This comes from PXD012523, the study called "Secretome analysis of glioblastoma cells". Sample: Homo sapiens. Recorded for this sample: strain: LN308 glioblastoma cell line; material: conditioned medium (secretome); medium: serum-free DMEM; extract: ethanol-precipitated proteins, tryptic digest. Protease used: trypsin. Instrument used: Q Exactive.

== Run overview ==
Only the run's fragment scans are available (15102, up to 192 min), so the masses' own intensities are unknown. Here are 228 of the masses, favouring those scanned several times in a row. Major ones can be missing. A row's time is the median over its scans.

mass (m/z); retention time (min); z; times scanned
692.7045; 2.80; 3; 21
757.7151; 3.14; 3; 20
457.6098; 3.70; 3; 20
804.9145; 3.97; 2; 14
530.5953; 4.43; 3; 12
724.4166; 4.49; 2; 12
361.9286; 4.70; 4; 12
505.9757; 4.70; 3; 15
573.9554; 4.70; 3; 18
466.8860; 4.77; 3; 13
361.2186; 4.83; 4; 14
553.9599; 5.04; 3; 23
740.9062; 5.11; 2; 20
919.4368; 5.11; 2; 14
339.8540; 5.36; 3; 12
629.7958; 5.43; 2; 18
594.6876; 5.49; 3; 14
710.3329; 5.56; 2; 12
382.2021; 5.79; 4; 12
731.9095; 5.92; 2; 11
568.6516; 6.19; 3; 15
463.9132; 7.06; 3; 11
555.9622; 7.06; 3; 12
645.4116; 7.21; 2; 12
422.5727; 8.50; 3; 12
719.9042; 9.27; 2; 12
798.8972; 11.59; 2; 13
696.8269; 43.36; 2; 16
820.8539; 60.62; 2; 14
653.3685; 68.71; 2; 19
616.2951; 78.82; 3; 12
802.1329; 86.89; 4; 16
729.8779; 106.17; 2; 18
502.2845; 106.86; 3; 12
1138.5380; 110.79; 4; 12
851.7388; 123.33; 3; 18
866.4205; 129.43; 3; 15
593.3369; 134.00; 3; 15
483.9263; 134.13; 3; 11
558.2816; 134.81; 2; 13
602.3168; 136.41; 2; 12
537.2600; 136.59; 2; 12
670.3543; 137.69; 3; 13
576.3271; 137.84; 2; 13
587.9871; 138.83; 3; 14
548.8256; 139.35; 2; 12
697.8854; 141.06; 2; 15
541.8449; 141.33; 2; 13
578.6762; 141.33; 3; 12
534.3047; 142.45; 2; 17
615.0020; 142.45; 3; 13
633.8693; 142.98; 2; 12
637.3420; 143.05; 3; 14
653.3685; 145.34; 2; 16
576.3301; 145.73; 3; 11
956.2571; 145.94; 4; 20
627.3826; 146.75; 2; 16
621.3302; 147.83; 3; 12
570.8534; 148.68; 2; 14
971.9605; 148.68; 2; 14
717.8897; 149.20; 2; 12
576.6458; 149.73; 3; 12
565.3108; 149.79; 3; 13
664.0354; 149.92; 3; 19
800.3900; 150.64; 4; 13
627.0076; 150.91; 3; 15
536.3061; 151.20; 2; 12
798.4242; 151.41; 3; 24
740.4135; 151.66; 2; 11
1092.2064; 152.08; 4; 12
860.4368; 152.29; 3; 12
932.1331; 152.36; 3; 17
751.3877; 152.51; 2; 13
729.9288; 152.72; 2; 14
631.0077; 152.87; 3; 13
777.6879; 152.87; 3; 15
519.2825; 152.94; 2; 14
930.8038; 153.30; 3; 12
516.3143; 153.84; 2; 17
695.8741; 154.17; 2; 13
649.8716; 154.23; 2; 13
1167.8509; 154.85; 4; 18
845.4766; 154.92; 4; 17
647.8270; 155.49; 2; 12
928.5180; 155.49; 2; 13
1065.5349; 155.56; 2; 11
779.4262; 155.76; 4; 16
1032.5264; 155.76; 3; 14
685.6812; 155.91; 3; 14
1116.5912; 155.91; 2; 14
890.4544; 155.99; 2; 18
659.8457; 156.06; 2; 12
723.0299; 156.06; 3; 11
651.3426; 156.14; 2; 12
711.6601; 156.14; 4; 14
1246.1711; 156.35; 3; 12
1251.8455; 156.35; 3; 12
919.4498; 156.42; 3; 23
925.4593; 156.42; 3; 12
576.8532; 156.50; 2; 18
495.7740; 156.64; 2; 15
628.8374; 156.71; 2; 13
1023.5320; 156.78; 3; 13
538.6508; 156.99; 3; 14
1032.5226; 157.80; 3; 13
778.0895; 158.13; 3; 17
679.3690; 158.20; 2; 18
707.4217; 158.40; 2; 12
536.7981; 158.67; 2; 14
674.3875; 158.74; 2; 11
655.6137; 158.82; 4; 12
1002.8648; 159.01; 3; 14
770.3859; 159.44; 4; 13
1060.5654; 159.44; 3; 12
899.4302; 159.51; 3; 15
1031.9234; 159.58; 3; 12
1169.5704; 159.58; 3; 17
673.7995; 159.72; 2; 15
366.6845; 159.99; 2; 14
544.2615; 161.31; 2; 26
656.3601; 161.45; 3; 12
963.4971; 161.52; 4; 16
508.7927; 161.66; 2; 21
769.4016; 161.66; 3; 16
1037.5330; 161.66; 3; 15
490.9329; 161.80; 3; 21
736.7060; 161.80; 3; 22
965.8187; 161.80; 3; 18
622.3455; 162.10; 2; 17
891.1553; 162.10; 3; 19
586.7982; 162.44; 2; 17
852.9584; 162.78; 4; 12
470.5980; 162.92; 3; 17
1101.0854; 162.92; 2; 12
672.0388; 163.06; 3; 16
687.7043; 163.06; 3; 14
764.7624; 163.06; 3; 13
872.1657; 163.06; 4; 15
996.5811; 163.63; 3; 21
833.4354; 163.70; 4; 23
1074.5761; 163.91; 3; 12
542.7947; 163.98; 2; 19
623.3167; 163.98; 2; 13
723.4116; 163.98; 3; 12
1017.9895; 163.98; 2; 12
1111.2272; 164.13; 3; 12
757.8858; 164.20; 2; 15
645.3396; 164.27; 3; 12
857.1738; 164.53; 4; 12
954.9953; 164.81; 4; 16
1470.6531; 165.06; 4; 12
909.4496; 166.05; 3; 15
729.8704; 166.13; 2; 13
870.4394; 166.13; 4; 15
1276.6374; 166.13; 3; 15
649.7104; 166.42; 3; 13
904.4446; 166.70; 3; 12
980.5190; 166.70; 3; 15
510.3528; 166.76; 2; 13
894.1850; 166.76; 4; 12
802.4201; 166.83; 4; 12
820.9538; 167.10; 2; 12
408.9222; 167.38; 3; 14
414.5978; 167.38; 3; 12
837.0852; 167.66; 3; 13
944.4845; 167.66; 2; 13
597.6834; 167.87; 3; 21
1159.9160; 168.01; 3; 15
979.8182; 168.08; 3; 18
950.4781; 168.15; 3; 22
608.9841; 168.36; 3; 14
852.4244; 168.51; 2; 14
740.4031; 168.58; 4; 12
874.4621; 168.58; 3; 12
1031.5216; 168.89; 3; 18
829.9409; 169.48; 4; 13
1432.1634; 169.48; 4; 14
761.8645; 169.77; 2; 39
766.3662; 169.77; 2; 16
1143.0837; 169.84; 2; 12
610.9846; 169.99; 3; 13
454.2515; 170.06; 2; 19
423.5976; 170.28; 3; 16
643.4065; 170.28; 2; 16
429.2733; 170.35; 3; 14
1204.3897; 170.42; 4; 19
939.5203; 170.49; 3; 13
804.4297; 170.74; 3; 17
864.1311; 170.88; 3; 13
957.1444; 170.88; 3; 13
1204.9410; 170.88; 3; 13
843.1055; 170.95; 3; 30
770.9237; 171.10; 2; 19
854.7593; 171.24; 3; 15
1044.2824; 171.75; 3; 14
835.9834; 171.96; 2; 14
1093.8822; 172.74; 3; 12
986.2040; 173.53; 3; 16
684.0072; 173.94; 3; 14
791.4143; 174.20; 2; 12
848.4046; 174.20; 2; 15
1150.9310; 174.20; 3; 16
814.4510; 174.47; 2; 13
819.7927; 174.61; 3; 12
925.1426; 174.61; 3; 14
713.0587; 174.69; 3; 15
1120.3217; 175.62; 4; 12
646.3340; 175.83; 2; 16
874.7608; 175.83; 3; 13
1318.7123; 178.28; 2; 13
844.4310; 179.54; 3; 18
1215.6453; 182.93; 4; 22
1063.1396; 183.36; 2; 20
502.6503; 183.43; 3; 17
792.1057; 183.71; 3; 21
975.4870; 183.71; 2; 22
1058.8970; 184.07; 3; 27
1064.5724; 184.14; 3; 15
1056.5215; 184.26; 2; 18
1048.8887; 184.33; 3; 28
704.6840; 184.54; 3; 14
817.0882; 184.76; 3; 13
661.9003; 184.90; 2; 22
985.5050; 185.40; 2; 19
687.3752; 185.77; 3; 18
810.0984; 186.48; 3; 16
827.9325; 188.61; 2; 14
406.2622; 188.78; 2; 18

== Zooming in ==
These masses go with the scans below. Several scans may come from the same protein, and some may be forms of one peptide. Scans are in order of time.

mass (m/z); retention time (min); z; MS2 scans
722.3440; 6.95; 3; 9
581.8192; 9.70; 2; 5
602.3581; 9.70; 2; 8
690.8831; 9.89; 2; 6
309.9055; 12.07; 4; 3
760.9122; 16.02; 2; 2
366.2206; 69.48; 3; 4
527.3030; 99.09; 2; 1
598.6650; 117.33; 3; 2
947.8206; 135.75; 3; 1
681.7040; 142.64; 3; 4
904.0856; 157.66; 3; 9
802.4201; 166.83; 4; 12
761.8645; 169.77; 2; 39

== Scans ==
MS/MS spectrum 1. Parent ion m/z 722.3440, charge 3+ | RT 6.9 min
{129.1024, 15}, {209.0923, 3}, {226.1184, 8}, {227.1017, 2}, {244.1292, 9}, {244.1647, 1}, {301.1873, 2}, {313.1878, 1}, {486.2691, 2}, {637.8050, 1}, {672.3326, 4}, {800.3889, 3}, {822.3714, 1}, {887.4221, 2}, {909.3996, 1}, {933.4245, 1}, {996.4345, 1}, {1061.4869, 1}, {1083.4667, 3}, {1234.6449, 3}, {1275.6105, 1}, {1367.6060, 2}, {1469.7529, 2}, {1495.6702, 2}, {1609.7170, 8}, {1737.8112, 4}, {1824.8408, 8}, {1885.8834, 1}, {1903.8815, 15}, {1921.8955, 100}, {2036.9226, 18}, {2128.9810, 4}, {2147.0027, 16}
Explained peaks: 244.1647 is y2; 301.1873 is y3; 486.2691 is y5; 822.3714 is y9; 909.3996 is y10; 996.4345 is y11; 1083.4667 is y12; 1367.6060 is y16; 1495.6702 is y17; 1609.7170 is y18; 1737.8112 is y19; 1824.8408 is y20; 2036.9226 is y22; 244.1292 is b2; 672.3326 is b14 2+; 129.1024 is y1-H2O; 226.1184 is b2-H2O; 227.1017 is b2-NH3; 313.1878 is a3
What it could be:
1. KDPSKNQGGGLSSSGAGEGQGPK, carrying a sodium ion in place of a proton (+21.982 Da) at an undetermined site, 90%
Source protein: Bifunctional glutamate/proline--tRNA ligase (EPRS1, P07814)

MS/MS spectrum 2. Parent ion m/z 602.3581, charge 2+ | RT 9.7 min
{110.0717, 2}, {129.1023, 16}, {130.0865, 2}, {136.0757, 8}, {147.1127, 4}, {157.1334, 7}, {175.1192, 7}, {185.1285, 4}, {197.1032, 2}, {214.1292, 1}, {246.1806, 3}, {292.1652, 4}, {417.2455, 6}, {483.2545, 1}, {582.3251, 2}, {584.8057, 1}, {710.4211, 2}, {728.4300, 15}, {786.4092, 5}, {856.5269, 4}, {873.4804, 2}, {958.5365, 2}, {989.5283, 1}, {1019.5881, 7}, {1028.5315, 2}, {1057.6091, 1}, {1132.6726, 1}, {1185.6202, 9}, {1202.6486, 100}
Explained peaks: 147.1127 is y1; 246.1806 is y2; 728.4300 is y6; 856.5269 is y7; 1019.5881 is y8; 1132.6726 is y9; 185.1285 is b2; 958.5365 is b8; 1057.6091 is b9; 129.1023 is y1-H2O; 130.0865 is y1-NH3; 710.4211 is y6-H2O; 157.1334 is a2; 483.2545 is internal PKQE; 582.3251 is internal PKQEV; 136.0757 is imm. Y
What it could be:
1. ALYKPKQEVK, 99%
Source protein: CD109 antigen (CD109, Q6YHK3)

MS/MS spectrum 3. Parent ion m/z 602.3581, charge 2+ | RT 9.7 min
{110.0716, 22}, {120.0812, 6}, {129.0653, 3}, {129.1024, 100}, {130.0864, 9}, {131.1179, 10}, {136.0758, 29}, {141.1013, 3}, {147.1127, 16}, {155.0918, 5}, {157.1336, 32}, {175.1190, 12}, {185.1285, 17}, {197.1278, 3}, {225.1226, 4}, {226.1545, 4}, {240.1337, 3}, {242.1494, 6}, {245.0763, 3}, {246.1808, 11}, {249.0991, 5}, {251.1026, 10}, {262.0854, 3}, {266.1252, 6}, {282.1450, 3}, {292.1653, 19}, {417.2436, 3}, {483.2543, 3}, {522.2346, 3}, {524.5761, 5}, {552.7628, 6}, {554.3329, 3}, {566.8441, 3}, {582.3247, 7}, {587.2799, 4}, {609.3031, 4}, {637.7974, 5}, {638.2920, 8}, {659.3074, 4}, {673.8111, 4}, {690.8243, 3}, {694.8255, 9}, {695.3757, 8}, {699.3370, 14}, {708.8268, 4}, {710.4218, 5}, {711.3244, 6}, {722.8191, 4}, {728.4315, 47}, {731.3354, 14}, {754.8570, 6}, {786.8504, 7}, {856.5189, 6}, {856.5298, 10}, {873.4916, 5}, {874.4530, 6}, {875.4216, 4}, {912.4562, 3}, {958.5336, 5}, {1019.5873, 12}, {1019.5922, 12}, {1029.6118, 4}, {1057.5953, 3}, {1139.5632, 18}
Same precursor as scan 2 and at about the same time. Recurring here: scan 2's b2, b8, b9, y1, y2, y6, y7 and y8.
Explained peaks: 147.1127 is y1; 246.1808 is y2; 728.4315 is y6; 856.5298 is y7; 1019.5873 is y8; 566.8441 is y9 2+; 185.1285 is b2; 958.5336 is b8; 1057.5953 is b9; 129.1024 is y1-H2O; 130.0864 is y1-NH3; 710.4218 is y6-H2O; 157.1336 is a2; 1029.6118 is a9; 483.2543 is internal PKQE; 582.3247 is internal PKQEV; 136.0758 is imm. Y
What it could be:
1. ALYKPKQEVK, 99%
Source protein: CD109 antigen (CD109, Q6YHK3)

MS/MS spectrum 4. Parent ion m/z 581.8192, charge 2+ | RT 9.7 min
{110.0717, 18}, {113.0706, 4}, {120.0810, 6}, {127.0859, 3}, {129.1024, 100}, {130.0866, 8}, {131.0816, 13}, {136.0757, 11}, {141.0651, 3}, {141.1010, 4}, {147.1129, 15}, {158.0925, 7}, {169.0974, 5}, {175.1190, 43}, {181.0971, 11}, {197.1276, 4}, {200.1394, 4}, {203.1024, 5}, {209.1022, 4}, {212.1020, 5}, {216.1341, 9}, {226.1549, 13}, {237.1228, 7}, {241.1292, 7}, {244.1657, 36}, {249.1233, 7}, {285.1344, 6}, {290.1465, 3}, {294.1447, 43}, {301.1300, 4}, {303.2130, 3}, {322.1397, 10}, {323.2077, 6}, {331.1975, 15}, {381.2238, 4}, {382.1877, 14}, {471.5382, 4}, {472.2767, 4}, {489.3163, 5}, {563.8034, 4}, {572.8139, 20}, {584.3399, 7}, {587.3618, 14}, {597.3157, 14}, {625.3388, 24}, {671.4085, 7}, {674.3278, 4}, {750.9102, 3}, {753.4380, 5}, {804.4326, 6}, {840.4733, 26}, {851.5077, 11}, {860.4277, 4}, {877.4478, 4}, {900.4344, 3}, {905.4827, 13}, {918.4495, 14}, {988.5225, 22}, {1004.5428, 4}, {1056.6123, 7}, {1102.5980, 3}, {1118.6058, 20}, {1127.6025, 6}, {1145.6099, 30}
Explained peaks: 175.1190 is y1; 303.2130 is y2; 489.3163 is y4; 804.4326 is y6; 905.4827 is y7; 674.3278 is b5; 860.4277 is b7; 988.5225 is b8; 158.0925 is y1-NH3; 241.1292 is b2-NH3; 572.8139 is parent-H2O 2+
What it could be:
1. TRTWESVKR, 99%
Source protein: ADP-sugar pyrophosphatase (NUDT5, Q9UKK9)

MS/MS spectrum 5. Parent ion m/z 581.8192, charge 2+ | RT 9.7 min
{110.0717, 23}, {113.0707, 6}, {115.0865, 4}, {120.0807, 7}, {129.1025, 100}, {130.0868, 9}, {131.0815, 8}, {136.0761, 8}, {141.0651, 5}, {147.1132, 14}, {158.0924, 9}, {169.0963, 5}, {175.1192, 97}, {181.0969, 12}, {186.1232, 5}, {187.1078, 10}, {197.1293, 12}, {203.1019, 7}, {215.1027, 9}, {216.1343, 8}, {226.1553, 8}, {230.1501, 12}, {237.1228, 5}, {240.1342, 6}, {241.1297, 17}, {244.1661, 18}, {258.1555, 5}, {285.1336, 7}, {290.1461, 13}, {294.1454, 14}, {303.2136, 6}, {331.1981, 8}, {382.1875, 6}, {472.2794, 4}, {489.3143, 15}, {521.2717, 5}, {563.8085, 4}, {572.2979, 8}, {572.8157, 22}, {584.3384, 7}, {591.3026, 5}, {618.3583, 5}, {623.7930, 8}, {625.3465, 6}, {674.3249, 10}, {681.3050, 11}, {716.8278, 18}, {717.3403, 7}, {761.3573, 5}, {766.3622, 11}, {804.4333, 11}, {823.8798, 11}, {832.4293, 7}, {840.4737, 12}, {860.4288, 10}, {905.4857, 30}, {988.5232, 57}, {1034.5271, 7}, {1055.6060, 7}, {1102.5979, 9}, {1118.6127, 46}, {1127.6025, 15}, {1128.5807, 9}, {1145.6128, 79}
Same precursor as scan 4 and at about the same time. Recurring here: scan 4's b5, b7, b8, y1, y2, y4, y6 and y7.
Explained peaks: 175.1192 is y1; 303.2136 is y2; 489.3143 is y4; 618.3583 is y5; 804.4333 is y6; 905.4857 is y7; 258.1555 is b2; 674.3249 is b5; 761.3573 is b6; 860.4288 is b7; 988.5232 is b8; 158.0924 is y1-NH3; 241.1297 is b2-NH3; 832.4293 is a7; 572.8157 is parent-H2O 2+
What it could be:
1. TRTWESVKR, 99%
Source protein: ADP-sugar pyrophosphatase (NUDT5, Q9UKK9)

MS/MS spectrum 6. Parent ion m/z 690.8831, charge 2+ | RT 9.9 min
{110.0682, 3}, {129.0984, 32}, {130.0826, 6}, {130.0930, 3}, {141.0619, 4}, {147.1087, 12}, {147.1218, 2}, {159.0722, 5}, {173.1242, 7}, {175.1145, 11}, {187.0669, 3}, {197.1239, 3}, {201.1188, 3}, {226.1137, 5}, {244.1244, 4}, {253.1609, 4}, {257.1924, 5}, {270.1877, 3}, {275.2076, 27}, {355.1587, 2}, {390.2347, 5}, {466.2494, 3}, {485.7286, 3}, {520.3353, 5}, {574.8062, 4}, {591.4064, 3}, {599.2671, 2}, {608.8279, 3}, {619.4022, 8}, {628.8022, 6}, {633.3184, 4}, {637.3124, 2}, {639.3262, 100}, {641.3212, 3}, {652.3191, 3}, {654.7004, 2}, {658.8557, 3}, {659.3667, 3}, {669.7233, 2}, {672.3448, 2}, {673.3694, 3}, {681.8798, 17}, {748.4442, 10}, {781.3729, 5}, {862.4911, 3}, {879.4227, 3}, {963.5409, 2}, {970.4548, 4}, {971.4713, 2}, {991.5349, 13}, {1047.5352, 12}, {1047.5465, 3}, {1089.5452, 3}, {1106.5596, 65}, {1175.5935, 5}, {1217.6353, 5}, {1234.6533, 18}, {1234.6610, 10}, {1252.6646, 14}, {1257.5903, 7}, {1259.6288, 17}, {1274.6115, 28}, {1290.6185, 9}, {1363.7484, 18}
Explained peaks: 275.2076 is y2; 390.2347 is y3; 633.3184 is y5; 270.1877 is b2; 520.3353 is b4; 619.4022 is b5; 748.4442 is b6; 862.4911 is b7; 991.5349 is b8; 1106.5596 is b9; 1234.6533 is b10; 253.1609 is b2-NH3; 1089.5452 is b9-NH3; 1217.6353 is b10-NH3; 608.8279 is b10-H2O 2+; 591.4064 is a5; 963.5409 is a8; 681.8798 is parent-H2O 2+
What it could be:
1. IRLHVENEDKK, 99%
Source protein: Coatomer subunit delta (ARCN1, P48444)

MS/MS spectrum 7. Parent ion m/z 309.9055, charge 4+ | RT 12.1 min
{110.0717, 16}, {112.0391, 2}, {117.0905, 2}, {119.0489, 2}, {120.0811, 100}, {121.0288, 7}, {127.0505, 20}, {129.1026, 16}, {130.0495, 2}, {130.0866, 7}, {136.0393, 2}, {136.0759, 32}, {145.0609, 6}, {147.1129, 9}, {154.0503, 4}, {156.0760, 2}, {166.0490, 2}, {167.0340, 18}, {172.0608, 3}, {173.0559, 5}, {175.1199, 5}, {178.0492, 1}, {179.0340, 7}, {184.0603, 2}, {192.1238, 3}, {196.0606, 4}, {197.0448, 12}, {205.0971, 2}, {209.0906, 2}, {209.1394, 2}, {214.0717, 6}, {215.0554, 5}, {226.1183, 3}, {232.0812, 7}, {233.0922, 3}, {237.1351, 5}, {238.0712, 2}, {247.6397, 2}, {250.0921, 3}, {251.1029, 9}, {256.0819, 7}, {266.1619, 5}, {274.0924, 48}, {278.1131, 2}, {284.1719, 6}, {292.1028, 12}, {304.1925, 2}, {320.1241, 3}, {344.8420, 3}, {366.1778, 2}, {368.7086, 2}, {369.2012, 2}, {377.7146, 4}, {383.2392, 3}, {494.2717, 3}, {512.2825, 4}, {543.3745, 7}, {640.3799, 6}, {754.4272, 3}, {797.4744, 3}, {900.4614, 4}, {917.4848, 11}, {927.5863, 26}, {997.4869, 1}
Explained peaks: 147.1129 is y1; 284.1719 is y2; 383.2392 is y3; 192.1238 is y3 2+; 512.2825 is y4; 640.3799 is y5; 754.4272 is y6; 377.7146 is y6 2+; 917.4848 is y7; 344.8420 is y8 3+; 205.0971 is b2; 320.1241 is b3; 129.1026 is y1-H2O; 130.0866 is y1-NH3; 266.1619 is y2-H2O; 494.2717 is y4-H2O; 247.6397 is y4-H2O 2+; 368.7086 is y6-H2O 2+; 369.2012 is y6-NH3 2+; 900.4614 is y7-NH3; 145.0609 is internal GD-CO; 173.0559 is internal GD; 209.1394 is internal VH-CO; 237.1351 is internal VH; 278.1131 is internal YN; 366.1778 is internal EVH; 110.0717 is imm. H; 120.0811 is imm. F; 136.0759 is imm. Y
What it could be:
1. FGDYNKEVHK, 99%
Source protein: Ezrin (EZR, P15311)

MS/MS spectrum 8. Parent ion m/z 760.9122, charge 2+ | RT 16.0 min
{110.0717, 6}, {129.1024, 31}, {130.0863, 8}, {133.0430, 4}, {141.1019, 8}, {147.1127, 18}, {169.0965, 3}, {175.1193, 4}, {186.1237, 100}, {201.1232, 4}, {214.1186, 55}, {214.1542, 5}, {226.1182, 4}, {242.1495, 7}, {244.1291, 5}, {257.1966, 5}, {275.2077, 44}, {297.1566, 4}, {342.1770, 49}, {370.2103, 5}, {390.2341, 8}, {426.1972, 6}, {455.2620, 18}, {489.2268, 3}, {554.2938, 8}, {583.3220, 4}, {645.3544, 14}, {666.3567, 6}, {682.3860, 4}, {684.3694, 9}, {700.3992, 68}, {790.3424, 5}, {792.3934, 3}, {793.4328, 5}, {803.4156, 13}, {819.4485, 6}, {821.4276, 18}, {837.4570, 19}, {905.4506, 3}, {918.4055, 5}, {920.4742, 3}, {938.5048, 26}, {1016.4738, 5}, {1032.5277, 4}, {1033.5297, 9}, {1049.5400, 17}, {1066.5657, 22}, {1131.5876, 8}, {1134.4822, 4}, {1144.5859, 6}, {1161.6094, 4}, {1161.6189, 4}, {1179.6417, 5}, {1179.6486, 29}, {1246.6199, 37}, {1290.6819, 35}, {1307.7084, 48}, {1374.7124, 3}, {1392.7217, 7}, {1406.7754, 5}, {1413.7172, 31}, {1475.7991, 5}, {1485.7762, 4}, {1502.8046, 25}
Explained peaks: 147.1127 is y1; 275.2077 is y2; 390.2341 is y3; 700.3992 is y6; 837.4570 is y7; 938.5048 is y8; 1066.5657 is y9; 1179.6486 is y10; 1307.7084 is y11; 1406.7754 is y12; 214.1186 is b2; 342.1770 is b3; 455.2620 is b4; 583.3220 is b5; 684.3694 is b6; 821.4276 is b7; 1032.5277 is b9; 1131.5876 is b10; 1246.6199 is b11; 1374.7124 is b12; 129.1024 is y1-H2O; 130.0863 is y1-NH3; 257.1966 is y2-H2O; 682.3860 is y6-H2O; 819.4485 is y7-H2O; 1049.5400 is y9-NH3; 1290.6819 is y11-NH3; 645.3544 is y11-H2O 2+; 666.3567 is b6-H2O; 803.4156 is b7-H2O; 186.1237 is a2; 793.4328 is a7; 214.1542 is internal QL-CO; 242.1495 is internal QL; 244.1291 is internal DK; 370.2103 is internal QLQ; 426.1972 is internal PNVD; 554.2938 is internal PNVDK; 110.0717 is imm. H
What it could be:
1. (+57.02)-GVQLQTHPNVDKK, 85%
Source protein: Coatomer subunit delta (ARCN1, P48444)

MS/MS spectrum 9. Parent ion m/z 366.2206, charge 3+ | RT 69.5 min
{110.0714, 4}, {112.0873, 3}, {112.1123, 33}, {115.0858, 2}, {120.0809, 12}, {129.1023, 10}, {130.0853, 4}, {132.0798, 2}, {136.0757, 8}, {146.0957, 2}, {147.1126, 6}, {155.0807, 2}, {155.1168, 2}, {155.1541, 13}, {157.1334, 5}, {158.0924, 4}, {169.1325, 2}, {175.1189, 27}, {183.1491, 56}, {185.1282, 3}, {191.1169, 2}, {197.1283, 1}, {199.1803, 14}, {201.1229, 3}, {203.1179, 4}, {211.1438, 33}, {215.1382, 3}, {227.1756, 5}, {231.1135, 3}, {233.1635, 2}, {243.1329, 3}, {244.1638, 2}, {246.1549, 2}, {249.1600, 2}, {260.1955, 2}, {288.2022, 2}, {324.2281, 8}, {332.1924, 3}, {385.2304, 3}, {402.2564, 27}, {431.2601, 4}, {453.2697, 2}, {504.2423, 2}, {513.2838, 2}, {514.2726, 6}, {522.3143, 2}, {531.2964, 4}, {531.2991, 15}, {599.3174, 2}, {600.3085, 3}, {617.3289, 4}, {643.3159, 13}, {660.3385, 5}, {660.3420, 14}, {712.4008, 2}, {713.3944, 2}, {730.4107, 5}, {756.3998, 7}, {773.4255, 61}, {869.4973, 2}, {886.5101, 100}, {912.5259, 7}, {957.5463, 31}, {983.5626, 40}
Explained peaks: 175.1189 is y1; 402.2564 is y3; 531.2991 is y4; 660.3420 is y5; 773.4255 is y6; 886.5101 is y7; 957.5463 is y8; 211.1438 is b2; 324.2281 is b3; 158.0924 is y1-NH3; 385.2304 is y3-NH3; 513.2838 is y4-H2O; 514.2726 is y4-NH3; 643.3159 is y5-NH3; 756.3998 is y6-NH3; 112.1123 is a1; 183.1491 is a2; 157.1334 is internal AL-CO; 185.1282 is internal AL; 199.1803 is internal LL-CO; 215.1382 is internal LE-CO; 227.1756 is internal LL; 243.1329 is internal LE; 112.0873 is imm. R-NH3
What it could be:
1. (+26.02)-IALLEEARR, 80%
Source protein: Ezrin (EZR, P15311), if the peptide is right

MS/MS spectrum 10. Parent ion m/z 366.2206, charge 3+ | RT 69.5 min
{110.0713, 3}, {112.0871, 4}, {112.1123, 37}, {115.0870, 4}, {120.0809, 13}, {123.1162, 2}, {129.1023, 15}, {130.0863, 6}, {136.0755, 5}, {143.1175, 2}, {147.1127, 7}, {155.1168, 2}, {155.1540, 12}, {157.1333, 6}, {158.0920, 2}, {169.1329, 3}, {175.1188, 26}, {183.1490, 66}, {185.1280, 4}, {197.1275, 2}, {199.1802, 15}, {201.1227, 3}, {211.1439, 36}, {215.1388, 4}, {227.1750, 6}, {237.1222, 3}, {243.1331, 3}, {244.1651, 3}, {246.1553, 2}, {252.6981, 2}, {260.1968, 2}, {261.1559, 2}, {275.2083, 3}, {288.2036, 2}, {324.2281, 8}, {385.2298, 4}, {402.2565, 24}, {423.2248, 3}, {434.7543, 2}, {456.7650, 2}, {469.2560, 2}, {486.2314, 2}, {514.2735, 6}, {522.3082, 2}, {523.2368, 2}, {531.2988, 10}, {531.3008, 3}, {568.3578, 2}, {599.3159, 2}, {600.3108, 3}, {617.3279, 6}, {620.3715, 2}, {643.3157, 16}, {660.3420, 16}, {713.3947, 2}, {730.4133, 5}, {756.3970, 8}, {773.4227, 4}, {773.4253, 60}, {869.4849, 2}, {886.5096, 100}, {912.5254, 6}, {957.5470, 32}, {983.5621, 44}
Explained peaks: 175.1188 is y1; 402.2565 is y3; 531.2988 is y4; 660.3420 is y5; 773.4253 is y6; 886.5096 is y7; 957.5470 is y8; 211.1439 is b2; 324.2281 is b3; 158.0920 is y1-NH3; 385.2298 is y3-NH3; 514.2735 is y4-NH3; 643.3157 is y5-NH3; 756.3970 is y6-NH3; 869.4849 is y7-NH3; 434.7543 is y7-H2O 2+; 112.1123 is a1; 183.1490 is a2; 157.1333 is internal AL-CO; 185.1280 is internal AL; 199.1802 is internal LL-CO; 215.1388 is internal LE-CO; 227.1750 is internal LL; 243.1331 is internal LE; 486.2314 is internal EEAR; 112.0871 is imm. R-NH3
What it could be:
1. (+26.02)-IALLEEARR, 75%
Source protein: Ezrin (EZR, P15311), if the peptide is right

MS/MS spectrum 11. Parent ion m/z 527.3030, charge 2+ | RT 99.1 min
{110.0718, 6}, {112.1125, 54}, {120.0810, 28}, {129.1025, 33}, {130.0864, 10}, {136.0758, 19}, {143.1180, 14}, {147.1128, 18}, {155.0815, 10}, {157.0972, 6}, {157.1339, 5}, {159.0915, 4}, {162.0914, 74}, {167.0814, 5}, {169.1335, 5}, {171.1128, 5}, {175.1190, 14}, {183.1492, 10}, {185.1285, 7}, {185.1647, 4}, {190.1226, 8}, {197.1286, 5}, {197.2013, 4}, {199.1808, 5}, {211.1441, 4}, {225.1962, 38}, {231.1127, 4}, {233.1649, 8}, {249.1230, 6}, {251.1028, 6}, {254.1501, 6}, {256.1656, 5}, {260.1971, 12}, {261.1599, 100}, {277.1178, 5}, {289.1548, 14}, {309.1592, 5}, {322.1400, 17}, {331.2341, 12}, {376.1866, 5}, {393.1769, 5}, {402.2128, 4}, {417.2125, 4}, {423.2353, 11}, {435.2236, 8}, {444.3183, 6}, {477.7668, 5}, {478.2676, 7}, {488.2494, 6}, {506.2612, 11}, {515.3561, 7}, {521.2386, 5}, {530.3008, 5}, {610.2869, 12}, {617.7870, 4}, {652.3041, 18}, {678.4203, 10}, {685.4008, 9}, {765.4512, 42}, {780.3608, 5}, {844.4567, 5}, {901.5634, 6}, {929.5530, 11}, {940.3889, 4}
Explained peaks: 147.1128 is y1; 260.1971 is y2; 331.2341 is y3; 444.3183 is y4; 515.3561 is y5; 678.4203 is y6; 765.4512 is y7; 289.1548 is b2; 376.1866 is b3; 610.2869 is b5; 129.1025 is y1-H2O; 130.0864 is y1-NH3; 521.2386 is b4-H2O; 261.1599 is a2; 256.1656 is internal ALA; 322.1400 is internal SYA; 435.2236 is internal SYAL; 136.0758 is imm. Y
What it could be:
1. (+26.02)-VYSYALALK, 85%
Source protein: ADP-sugar pyrophosphatase (NUDT5, Q9UKK9)

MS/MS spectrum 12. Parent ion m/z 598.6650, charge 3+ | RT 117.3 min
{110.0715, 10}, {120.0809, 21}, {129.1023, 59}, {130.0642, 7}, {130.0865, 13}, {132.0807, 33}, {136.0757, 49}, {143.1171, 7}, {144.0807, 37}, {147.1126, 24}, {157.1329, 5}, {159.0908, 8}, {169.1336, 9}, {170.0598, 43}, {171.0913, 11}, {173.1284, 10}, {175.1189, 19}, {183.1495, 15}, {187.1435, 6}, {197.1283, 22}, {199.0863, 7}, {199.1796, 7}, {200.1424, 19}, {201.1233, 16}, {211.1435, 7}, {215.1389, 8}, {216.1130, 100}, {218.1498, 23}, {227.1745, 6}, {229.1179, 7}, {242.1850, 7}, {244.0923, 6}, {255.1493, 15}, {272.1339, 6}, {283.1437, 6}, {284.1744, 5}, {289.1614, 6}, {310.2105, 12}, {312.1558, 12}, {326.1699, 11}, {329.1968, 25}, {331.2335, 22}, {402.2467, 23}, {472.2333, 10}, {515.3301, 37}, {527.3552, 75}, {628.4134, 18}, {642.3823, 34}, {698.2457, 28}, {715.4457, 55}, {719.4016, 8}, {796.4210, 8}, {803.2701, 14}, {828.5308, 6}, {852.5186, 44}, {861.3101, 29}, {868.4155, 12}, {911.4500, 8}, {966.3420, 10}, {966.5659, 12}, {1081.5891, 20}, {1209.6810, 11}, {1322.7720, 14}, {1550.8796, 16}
Explained peaks: 147.1126 is y1; 218.1498 is y2; 331.2335 is y3; 527.3552 is y5; 642.3823 is y6; 852.5186 is y8; 966.5659 is y9; 1081.5891 is y10; 1209.6810 is y11; 1322.7720 is y12; 719.4016 is y13 2+; 1550.8796 is y14; 129.1023 is y1-H2O; 130.0865 is y1-NH3; 201.1233 is y2-NH3; 216.1130 is a1; 329.1968 is a2; 310.2105 is internal PVL; 312.1558 is internal DPV; 326.1699 is internal PLD; 159.0908 is imm. W
What it could be:
1. (+57.02)-WLDLKDNPLDPVLAK, 75%
Source protein: Leucine-rich repeat-containing protein 59 (LRRC59, Q96AG4), if the peptide is right

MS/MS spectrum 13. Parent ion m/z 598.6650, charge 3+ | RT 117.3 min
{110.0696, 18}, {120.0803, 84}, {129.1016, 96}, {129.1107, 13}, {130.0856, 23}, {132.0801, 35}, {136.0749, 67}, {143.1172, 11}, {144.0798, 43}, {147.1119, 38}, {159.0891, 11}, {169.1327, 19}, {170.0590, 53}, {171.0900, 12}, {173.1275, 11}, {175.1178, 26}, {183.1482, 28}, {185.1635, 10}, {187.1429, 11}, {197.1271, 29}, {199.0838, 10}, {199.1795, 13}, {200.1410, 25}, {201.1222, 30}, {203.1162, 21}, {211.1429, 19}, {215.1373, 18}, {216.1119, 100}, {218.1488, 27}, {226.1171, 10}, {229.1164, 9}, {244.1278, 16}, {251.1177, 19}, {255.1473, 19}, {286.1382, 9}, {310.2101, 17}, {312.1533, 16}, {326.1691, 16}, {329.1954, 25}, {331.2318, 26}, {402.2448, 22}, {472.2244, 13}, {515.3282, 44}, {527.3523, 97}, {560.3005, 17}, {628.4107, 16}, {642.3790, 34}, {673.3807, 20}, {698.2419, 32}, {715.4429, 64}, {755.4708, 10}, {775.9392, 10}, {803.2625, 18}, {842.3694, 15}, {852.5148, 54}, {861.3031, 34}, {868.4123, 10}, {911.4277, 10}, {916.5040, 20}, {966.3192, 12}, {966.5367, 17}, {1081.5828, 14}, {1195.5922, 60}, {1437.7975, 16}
Explained peaks: 147.1119 is y1; 218.1488 is y2; 331.2318 is y3; 527.3523 is y5; 642.3790 is y6; 852.5148 is y8; 1081.5828 is y10; 1437.7975 is y13; 775.9392 is y14 2+; 129.1016 is y1-H2O; 130.0856 is y1-NH3; 201.1222 is y2-NH3; 216.1119 is a1; 329.1954 is a2; 310.2101 is internal PVL; 312.1533 is internal DPV; 326.1691 is internal PLD; 159.0891 is imm. W
What it could be:
1. (+57.02)-WLDLKDNPLDPVLAK, 90%
Source protein: Leucine-rich repeat-containing protein 59 (LRRC59, Q96AG4)

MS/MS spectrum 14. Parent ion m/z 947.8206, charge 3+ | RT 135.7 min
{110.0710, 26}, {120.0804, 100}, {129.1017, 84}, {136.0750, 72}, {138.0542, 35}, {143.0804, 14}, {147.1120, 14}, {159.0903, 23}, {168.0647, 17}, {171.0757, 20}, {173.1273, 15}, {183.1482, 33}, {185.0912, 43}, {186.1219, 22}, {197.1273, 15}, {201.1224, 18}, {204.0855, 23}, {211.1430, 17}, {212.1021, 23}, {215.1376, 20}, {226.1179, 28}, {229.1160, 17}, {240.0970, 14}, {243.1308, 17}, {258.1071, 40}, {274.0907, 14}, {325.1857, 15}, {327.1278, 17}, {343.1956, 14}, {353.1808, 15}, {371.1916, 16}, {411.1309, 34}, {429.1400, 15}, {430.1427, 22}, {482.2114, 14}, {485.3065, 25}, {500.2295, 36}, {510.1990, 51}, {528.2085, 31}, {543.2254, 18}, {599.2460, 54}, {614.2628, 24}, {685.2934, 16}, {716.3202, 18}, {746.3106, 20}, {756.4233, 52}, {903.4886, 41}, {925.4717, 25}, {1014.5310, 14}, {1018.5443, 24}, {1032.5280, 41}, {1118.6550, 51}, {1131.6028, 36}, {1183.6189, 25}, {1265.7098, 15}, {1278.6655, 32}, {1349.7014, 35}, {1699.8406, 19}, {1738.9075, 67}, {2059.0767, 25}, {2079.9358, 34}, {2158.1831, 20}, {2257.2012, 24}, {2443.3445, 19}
Explained peaks: 147.1120 is y1; 1118.6550 is y10; 1265.7098 is y11; 1738.9075 is y15; 171.0757 is b2; 258.1071 is b3; 371.1916 is b4; 500.2295 is b5; 129.1017 is y1-H2O; 925.4717 is y16-NH3 2+; 240.0970 is b3-H2O; 353.1808 is b4-H2O; 716.3202 is b7-H2O; 143.0804 is a2; 343.1956 is a4; 325.1857 is internal PVQ; 327.1278 is internal PND; 120.0804 is imm. F
What it could be:
1. (+26.02)-SGSLEFSIAGQPNDFFPVQVSFVSKK, 35%
Source protein: Coatomer subunit delta (ARCN1, P48444), if the peptide is right

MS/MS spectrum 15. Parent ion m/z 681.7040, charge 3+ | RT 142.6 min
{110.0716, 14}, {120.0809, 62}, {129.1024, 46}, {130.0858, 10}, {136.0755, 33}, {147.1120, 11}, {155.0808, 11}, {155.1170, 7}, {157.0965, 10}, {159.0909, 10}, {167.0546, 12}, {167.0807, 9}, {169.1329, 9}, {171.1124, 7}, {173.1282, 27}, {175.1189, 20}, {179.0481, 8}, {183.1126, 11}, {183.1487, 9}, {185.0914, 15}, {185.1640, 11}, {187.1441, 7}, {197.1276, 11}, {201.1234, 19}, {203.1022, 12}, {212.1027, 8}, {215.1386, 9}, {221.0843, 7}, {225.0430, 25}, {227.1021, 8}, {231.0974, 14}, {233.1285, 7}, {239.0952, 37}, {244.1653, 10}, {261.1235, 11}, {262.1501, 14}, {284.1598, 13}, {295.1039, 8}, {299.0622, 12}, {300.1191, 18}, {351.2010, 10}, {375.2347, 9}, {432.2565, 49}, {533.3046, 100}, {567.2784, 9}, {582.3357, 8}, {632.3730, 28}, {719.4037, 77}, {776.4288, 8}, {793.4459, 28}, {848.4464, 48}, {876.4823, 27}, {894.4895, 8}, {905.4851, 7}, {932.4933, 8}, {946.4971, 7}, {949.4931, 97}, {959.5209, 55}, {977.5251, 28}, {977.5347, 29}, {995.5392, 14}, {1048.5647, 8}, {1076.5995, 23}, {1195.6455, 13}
Explained peaks: 175.1189 is y1; 262.1501 is y2; 375.2347 is y3; 432.2565 is y4; 533.3046 is y5; 632.3730 is y6; 719.4037 is y7; 848.4464 is y8; 949.4931 is y9; 1048.5647 is y10; 185.0914 is b2; 567.2784 is b6; 793.4459 is b8; 894.4895 is b9; 995.5392 is b10; 1195.6455 is b12; 351.2010 is y7-H2O 2+; 167.0807 is b2-H2O; 876.4823 is b9-H2O; 977.5347 is b10-H2O; 1076.5995 is b11-H2O; 157.0965 is a2; 155.0808 is internal PG; 169.1329 is internal PV-CO; 171.1124 is internal GI; 173.1282 is internal TV-CO; 183.1126 is internal TV-H2O; 187.1441 is internal LT-CO; 197.1276 is internal PV; 201.1234 is internal TV; 203.1022 is internal TT; 215.1386 is internal LT; 231.0974 is internal TE
What it could be:
1. SPGPVEILTTVTESVTGISR, 99%
Source protein: CD109 antigen (CD109, Q6YHK3)

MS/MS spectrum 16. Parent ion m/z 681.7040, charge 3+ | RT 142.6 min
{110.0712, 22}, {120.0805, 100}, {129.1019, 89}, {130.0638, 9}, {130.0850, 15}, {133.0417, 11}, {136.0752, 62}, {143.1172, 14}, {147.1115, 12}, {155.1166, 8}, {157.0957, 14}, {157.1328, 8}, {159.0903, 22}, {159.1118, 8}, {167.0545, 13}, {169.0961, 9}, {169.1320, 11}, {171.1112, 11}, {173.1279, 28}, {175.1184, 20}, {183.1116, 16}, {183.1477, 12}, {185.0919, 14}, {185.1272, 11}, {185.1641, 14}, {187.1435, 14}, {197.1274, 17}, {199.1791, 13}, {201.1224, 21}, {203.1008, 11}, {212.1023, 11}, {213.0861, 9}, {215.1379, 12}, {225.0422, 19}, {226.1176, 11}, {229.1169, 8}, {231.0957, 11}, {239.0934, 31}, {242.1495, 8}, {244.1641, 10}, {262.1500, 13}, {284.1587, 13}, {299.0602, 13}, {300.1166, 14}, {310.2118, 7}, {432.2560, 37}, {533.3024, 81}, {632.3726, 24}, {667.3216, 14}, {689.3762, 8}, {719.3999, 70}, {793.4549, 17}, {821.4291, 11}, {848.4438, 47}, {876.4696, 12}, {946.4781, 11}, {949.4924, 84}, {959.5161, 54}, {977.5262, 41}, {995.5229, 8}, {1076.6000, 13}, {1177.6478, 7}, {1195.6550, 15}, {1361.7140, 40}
The same precursor as scan 15 and at about the same time. Shared peaks include that scan's y1, y2, y4, y5, y6, y7, y8 and y9.
Explained peaks: 175.1184 is y1; 262.1500 is y2; 432.2560 is y4; 533.3024 is y5; 632.3726 is y6; 719.3999 is y7; 848.4438 is y8; 949.4924 is y9; 185.0919 is b2; 1195.6550 is b12; 977.5262 is b10-H2O; 1076.6000 is b11-H2O; 1177.6478 is b12-H2O; 157.0957 is a2
What it could be:
1. SPGPVEILTTVTESVTGISR, 99%
Source protein: CD109 antigen (CD109, Q6YHK3)

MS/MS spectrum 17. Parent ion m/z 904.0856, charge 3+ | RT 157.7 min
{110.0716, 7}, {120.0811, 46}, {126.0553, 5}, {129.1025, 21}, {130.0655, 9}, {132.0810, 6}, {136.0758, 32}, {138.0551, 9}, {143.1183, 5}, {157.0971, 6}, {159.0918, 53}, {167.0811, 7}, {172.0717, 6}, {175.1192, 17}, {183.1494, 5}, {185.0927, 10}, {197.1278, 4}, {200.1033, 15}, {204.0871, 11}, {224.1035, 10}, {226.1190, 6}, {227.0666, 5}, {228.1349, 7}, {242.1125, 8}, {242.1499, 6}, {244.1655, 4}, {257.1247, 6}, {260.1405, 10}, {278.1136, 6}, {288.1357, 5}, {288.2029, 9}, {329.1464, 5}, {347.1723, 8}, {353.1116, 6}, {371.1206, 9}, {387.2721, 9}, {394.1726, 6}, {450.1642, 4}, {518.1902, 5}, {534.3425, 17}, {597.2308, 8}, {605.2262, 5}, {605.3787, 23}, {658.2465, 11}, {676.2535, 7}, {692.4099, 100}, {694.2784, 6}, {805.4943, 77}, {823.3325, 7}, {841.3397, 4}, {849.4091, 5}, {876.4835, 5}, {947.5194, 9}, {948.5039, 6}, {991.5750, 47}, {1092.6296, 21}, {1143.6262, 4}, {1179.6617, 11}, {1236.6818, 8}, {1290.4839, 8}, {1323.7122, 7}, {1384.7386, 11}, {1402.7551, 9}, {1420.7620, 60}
Explained peaks: 175.1192 is y1; 288.2029 is y2; 387.2721 is y3; 534.3425 is y4; 605.3787 is y5; 692.4099 is y6; 805.4943 is y7; 991.5750 is y8; 1092.6296 is y9; 1179.6617 is y10; 1236.6818 is y11; 1323.7122 is y12; 1420.7620 is y13; 694.2784 is b7; 841.3397 is b8; 1290.4839 is b12; 1402.7551 is y13-H2O; 227.0666 is b2-H2O; 371.1206 is b4-H2O; 518.1902 is b5-H2O; 605.2262 is b6-H2O; 676.2535 is b7-H2O; 823.3325 is b8-H2O; 157.0971 is internal PS-CO; 167.0811 is internal PS-H2O; 172.0717 is internal GN; 185.0927 is internal PS; 224.1035 is internal PSG-H2O; 242.1125 is internal PSG; 260.1405 is internal TW-CO; 278.1136 is internal NY; 288.1357 is internal TW; 329.1464 is internal PSGS; 450.1642 is internal GNYD; 120.0811 is imm. F; 136.0758 is imm. Y; 159.0918 is imm. W
What it could be:
1. EDGSFSAFGNYDPSGSTWLSAFVLR, 99%
Source protein: CD109 antigen (CD109, Q6YHK3)

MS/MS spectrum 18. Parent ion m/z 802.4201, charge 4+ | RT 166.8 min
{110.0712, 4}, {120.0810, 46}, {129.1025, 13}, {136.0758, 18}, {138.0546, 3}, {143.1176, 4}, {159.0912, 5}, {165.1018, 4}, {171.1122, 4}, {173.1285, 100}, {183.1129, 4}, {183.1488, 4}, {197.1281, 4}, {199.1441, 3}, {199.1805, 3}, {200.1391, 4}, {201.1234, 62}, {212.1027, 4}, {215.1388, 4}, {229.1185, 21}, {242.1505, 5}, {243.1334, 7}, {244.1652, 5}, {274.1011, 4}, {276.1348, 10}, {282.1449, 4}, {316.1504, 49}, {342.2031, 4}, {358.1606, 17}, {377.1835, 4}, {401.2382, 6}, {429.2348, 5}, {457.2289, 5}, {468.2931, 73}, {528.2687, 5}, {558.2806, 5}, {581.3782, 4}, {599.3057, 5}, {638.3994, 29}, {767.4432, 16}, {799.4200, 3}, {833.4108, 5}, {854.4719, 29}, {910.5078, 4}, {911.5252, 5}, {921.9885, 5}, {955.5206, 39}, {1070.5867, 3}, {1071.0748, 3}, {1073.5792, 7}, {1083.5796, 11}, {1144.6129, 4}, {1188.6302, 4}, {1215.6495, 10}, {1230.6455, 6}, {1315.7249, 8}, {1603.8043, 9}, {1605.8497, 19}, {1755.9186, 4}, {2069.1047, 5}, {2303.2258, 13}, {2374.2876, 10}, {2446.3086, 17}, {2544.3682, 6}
Explained peaks: none
What it could be: no peptide assigned

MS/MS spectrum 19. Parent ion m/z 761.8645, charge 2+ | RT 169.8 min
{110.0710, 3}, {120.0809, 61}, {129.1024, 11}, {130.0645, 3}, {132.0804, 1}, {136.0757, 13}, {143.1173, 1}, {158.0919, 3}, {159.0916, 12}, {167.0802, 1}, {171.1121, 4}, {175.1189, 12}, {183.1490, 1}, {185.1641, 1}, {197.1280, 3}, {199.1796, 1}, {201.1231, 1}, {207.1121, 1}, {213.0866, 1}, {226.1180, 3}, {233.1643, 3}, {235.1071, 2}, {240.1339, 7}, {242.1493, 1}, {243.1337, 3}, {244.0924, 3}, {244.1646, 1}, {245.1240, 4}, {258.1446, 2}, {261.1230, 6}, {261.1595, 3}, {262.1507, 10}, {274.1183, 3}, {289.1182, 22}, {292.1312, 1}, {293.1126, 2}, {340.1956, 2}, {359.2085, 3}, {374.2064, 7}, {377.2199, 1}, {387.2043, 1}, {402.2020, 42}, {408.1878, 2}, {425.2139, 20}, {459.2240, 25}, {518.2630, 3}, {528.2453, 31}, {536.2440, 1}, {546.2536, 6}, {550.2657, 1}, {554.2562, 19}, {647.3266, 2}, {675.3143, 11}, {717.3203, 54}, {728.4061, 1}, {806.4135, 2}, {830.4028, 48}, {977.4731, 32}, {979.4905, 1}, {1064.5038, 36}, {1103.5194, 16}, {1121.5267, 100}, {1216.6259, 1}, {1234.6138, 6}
Explained peaks: none
What it could be: none found

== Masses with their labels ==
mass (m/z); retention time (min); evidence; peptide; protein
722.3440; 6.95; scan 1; KDPSKNQGGGLSSSGAGEGQGPK with a sodium ion in place of a proton (+21.982 Da) (unlocalised); EPRS1
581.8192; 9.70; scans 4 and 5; TRTWESVKR; NUDT5
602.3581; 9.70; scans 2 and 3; ALYKPKQEVK; CD109
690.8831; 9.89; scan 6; IRLHVENEDKK; ARCN1
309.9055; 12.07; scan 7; FGDYNKEVHK; EZR
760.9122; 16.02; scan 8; (+57.02)-GVQLQTHPNVDKK; ARCN1
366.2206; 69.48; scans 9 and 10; (+26.02)-IALLEEARR (uncertain); EZR, if the peptide is right
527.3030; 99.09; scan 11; (+26.02)-VYSYALALK; NUDT5
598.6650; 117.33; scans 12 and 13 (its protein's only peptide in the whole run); (+57.02)-WLDLKDNPLDPVLAK; LRRC59 (rests on one peptide)
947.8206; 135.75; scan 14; (+26.02)-SGSLEFSIAGQPNDFFPVQVSFVSKK (only a guess); ARCN1, if the peptide is right
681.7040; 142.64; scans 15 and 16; SPGPVEILTTVTESVTGISR; CD109
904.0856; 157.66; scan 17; EDGSFSAFGNYDPSGSTWLSAFVLR; CD109
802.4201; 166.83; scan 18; unassigned; -
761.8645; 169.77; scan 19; unassigned; -

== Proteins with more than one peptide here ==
- Scans 2, 3, 15, 16 and 17: 3 peptides of CD109 antigen (CD109, Q6YHK3). These scans cover residues 138-147, 317-336 and 970-994 of its 1445 residues.
- Scans 4, 5 and 11: 2 peptides of ADP-sugar pyrophosphatase (NUDT5, Q9UKK9). These scans cover residues 43-51 and 197-205 of its 219 residues.
- Scans 6 and 8: 2 peptides of Coatomer subunit delta (ARCN1, P48444). These scans cover residues 313-336 of its 511 residues. Scan 14 may belong here too.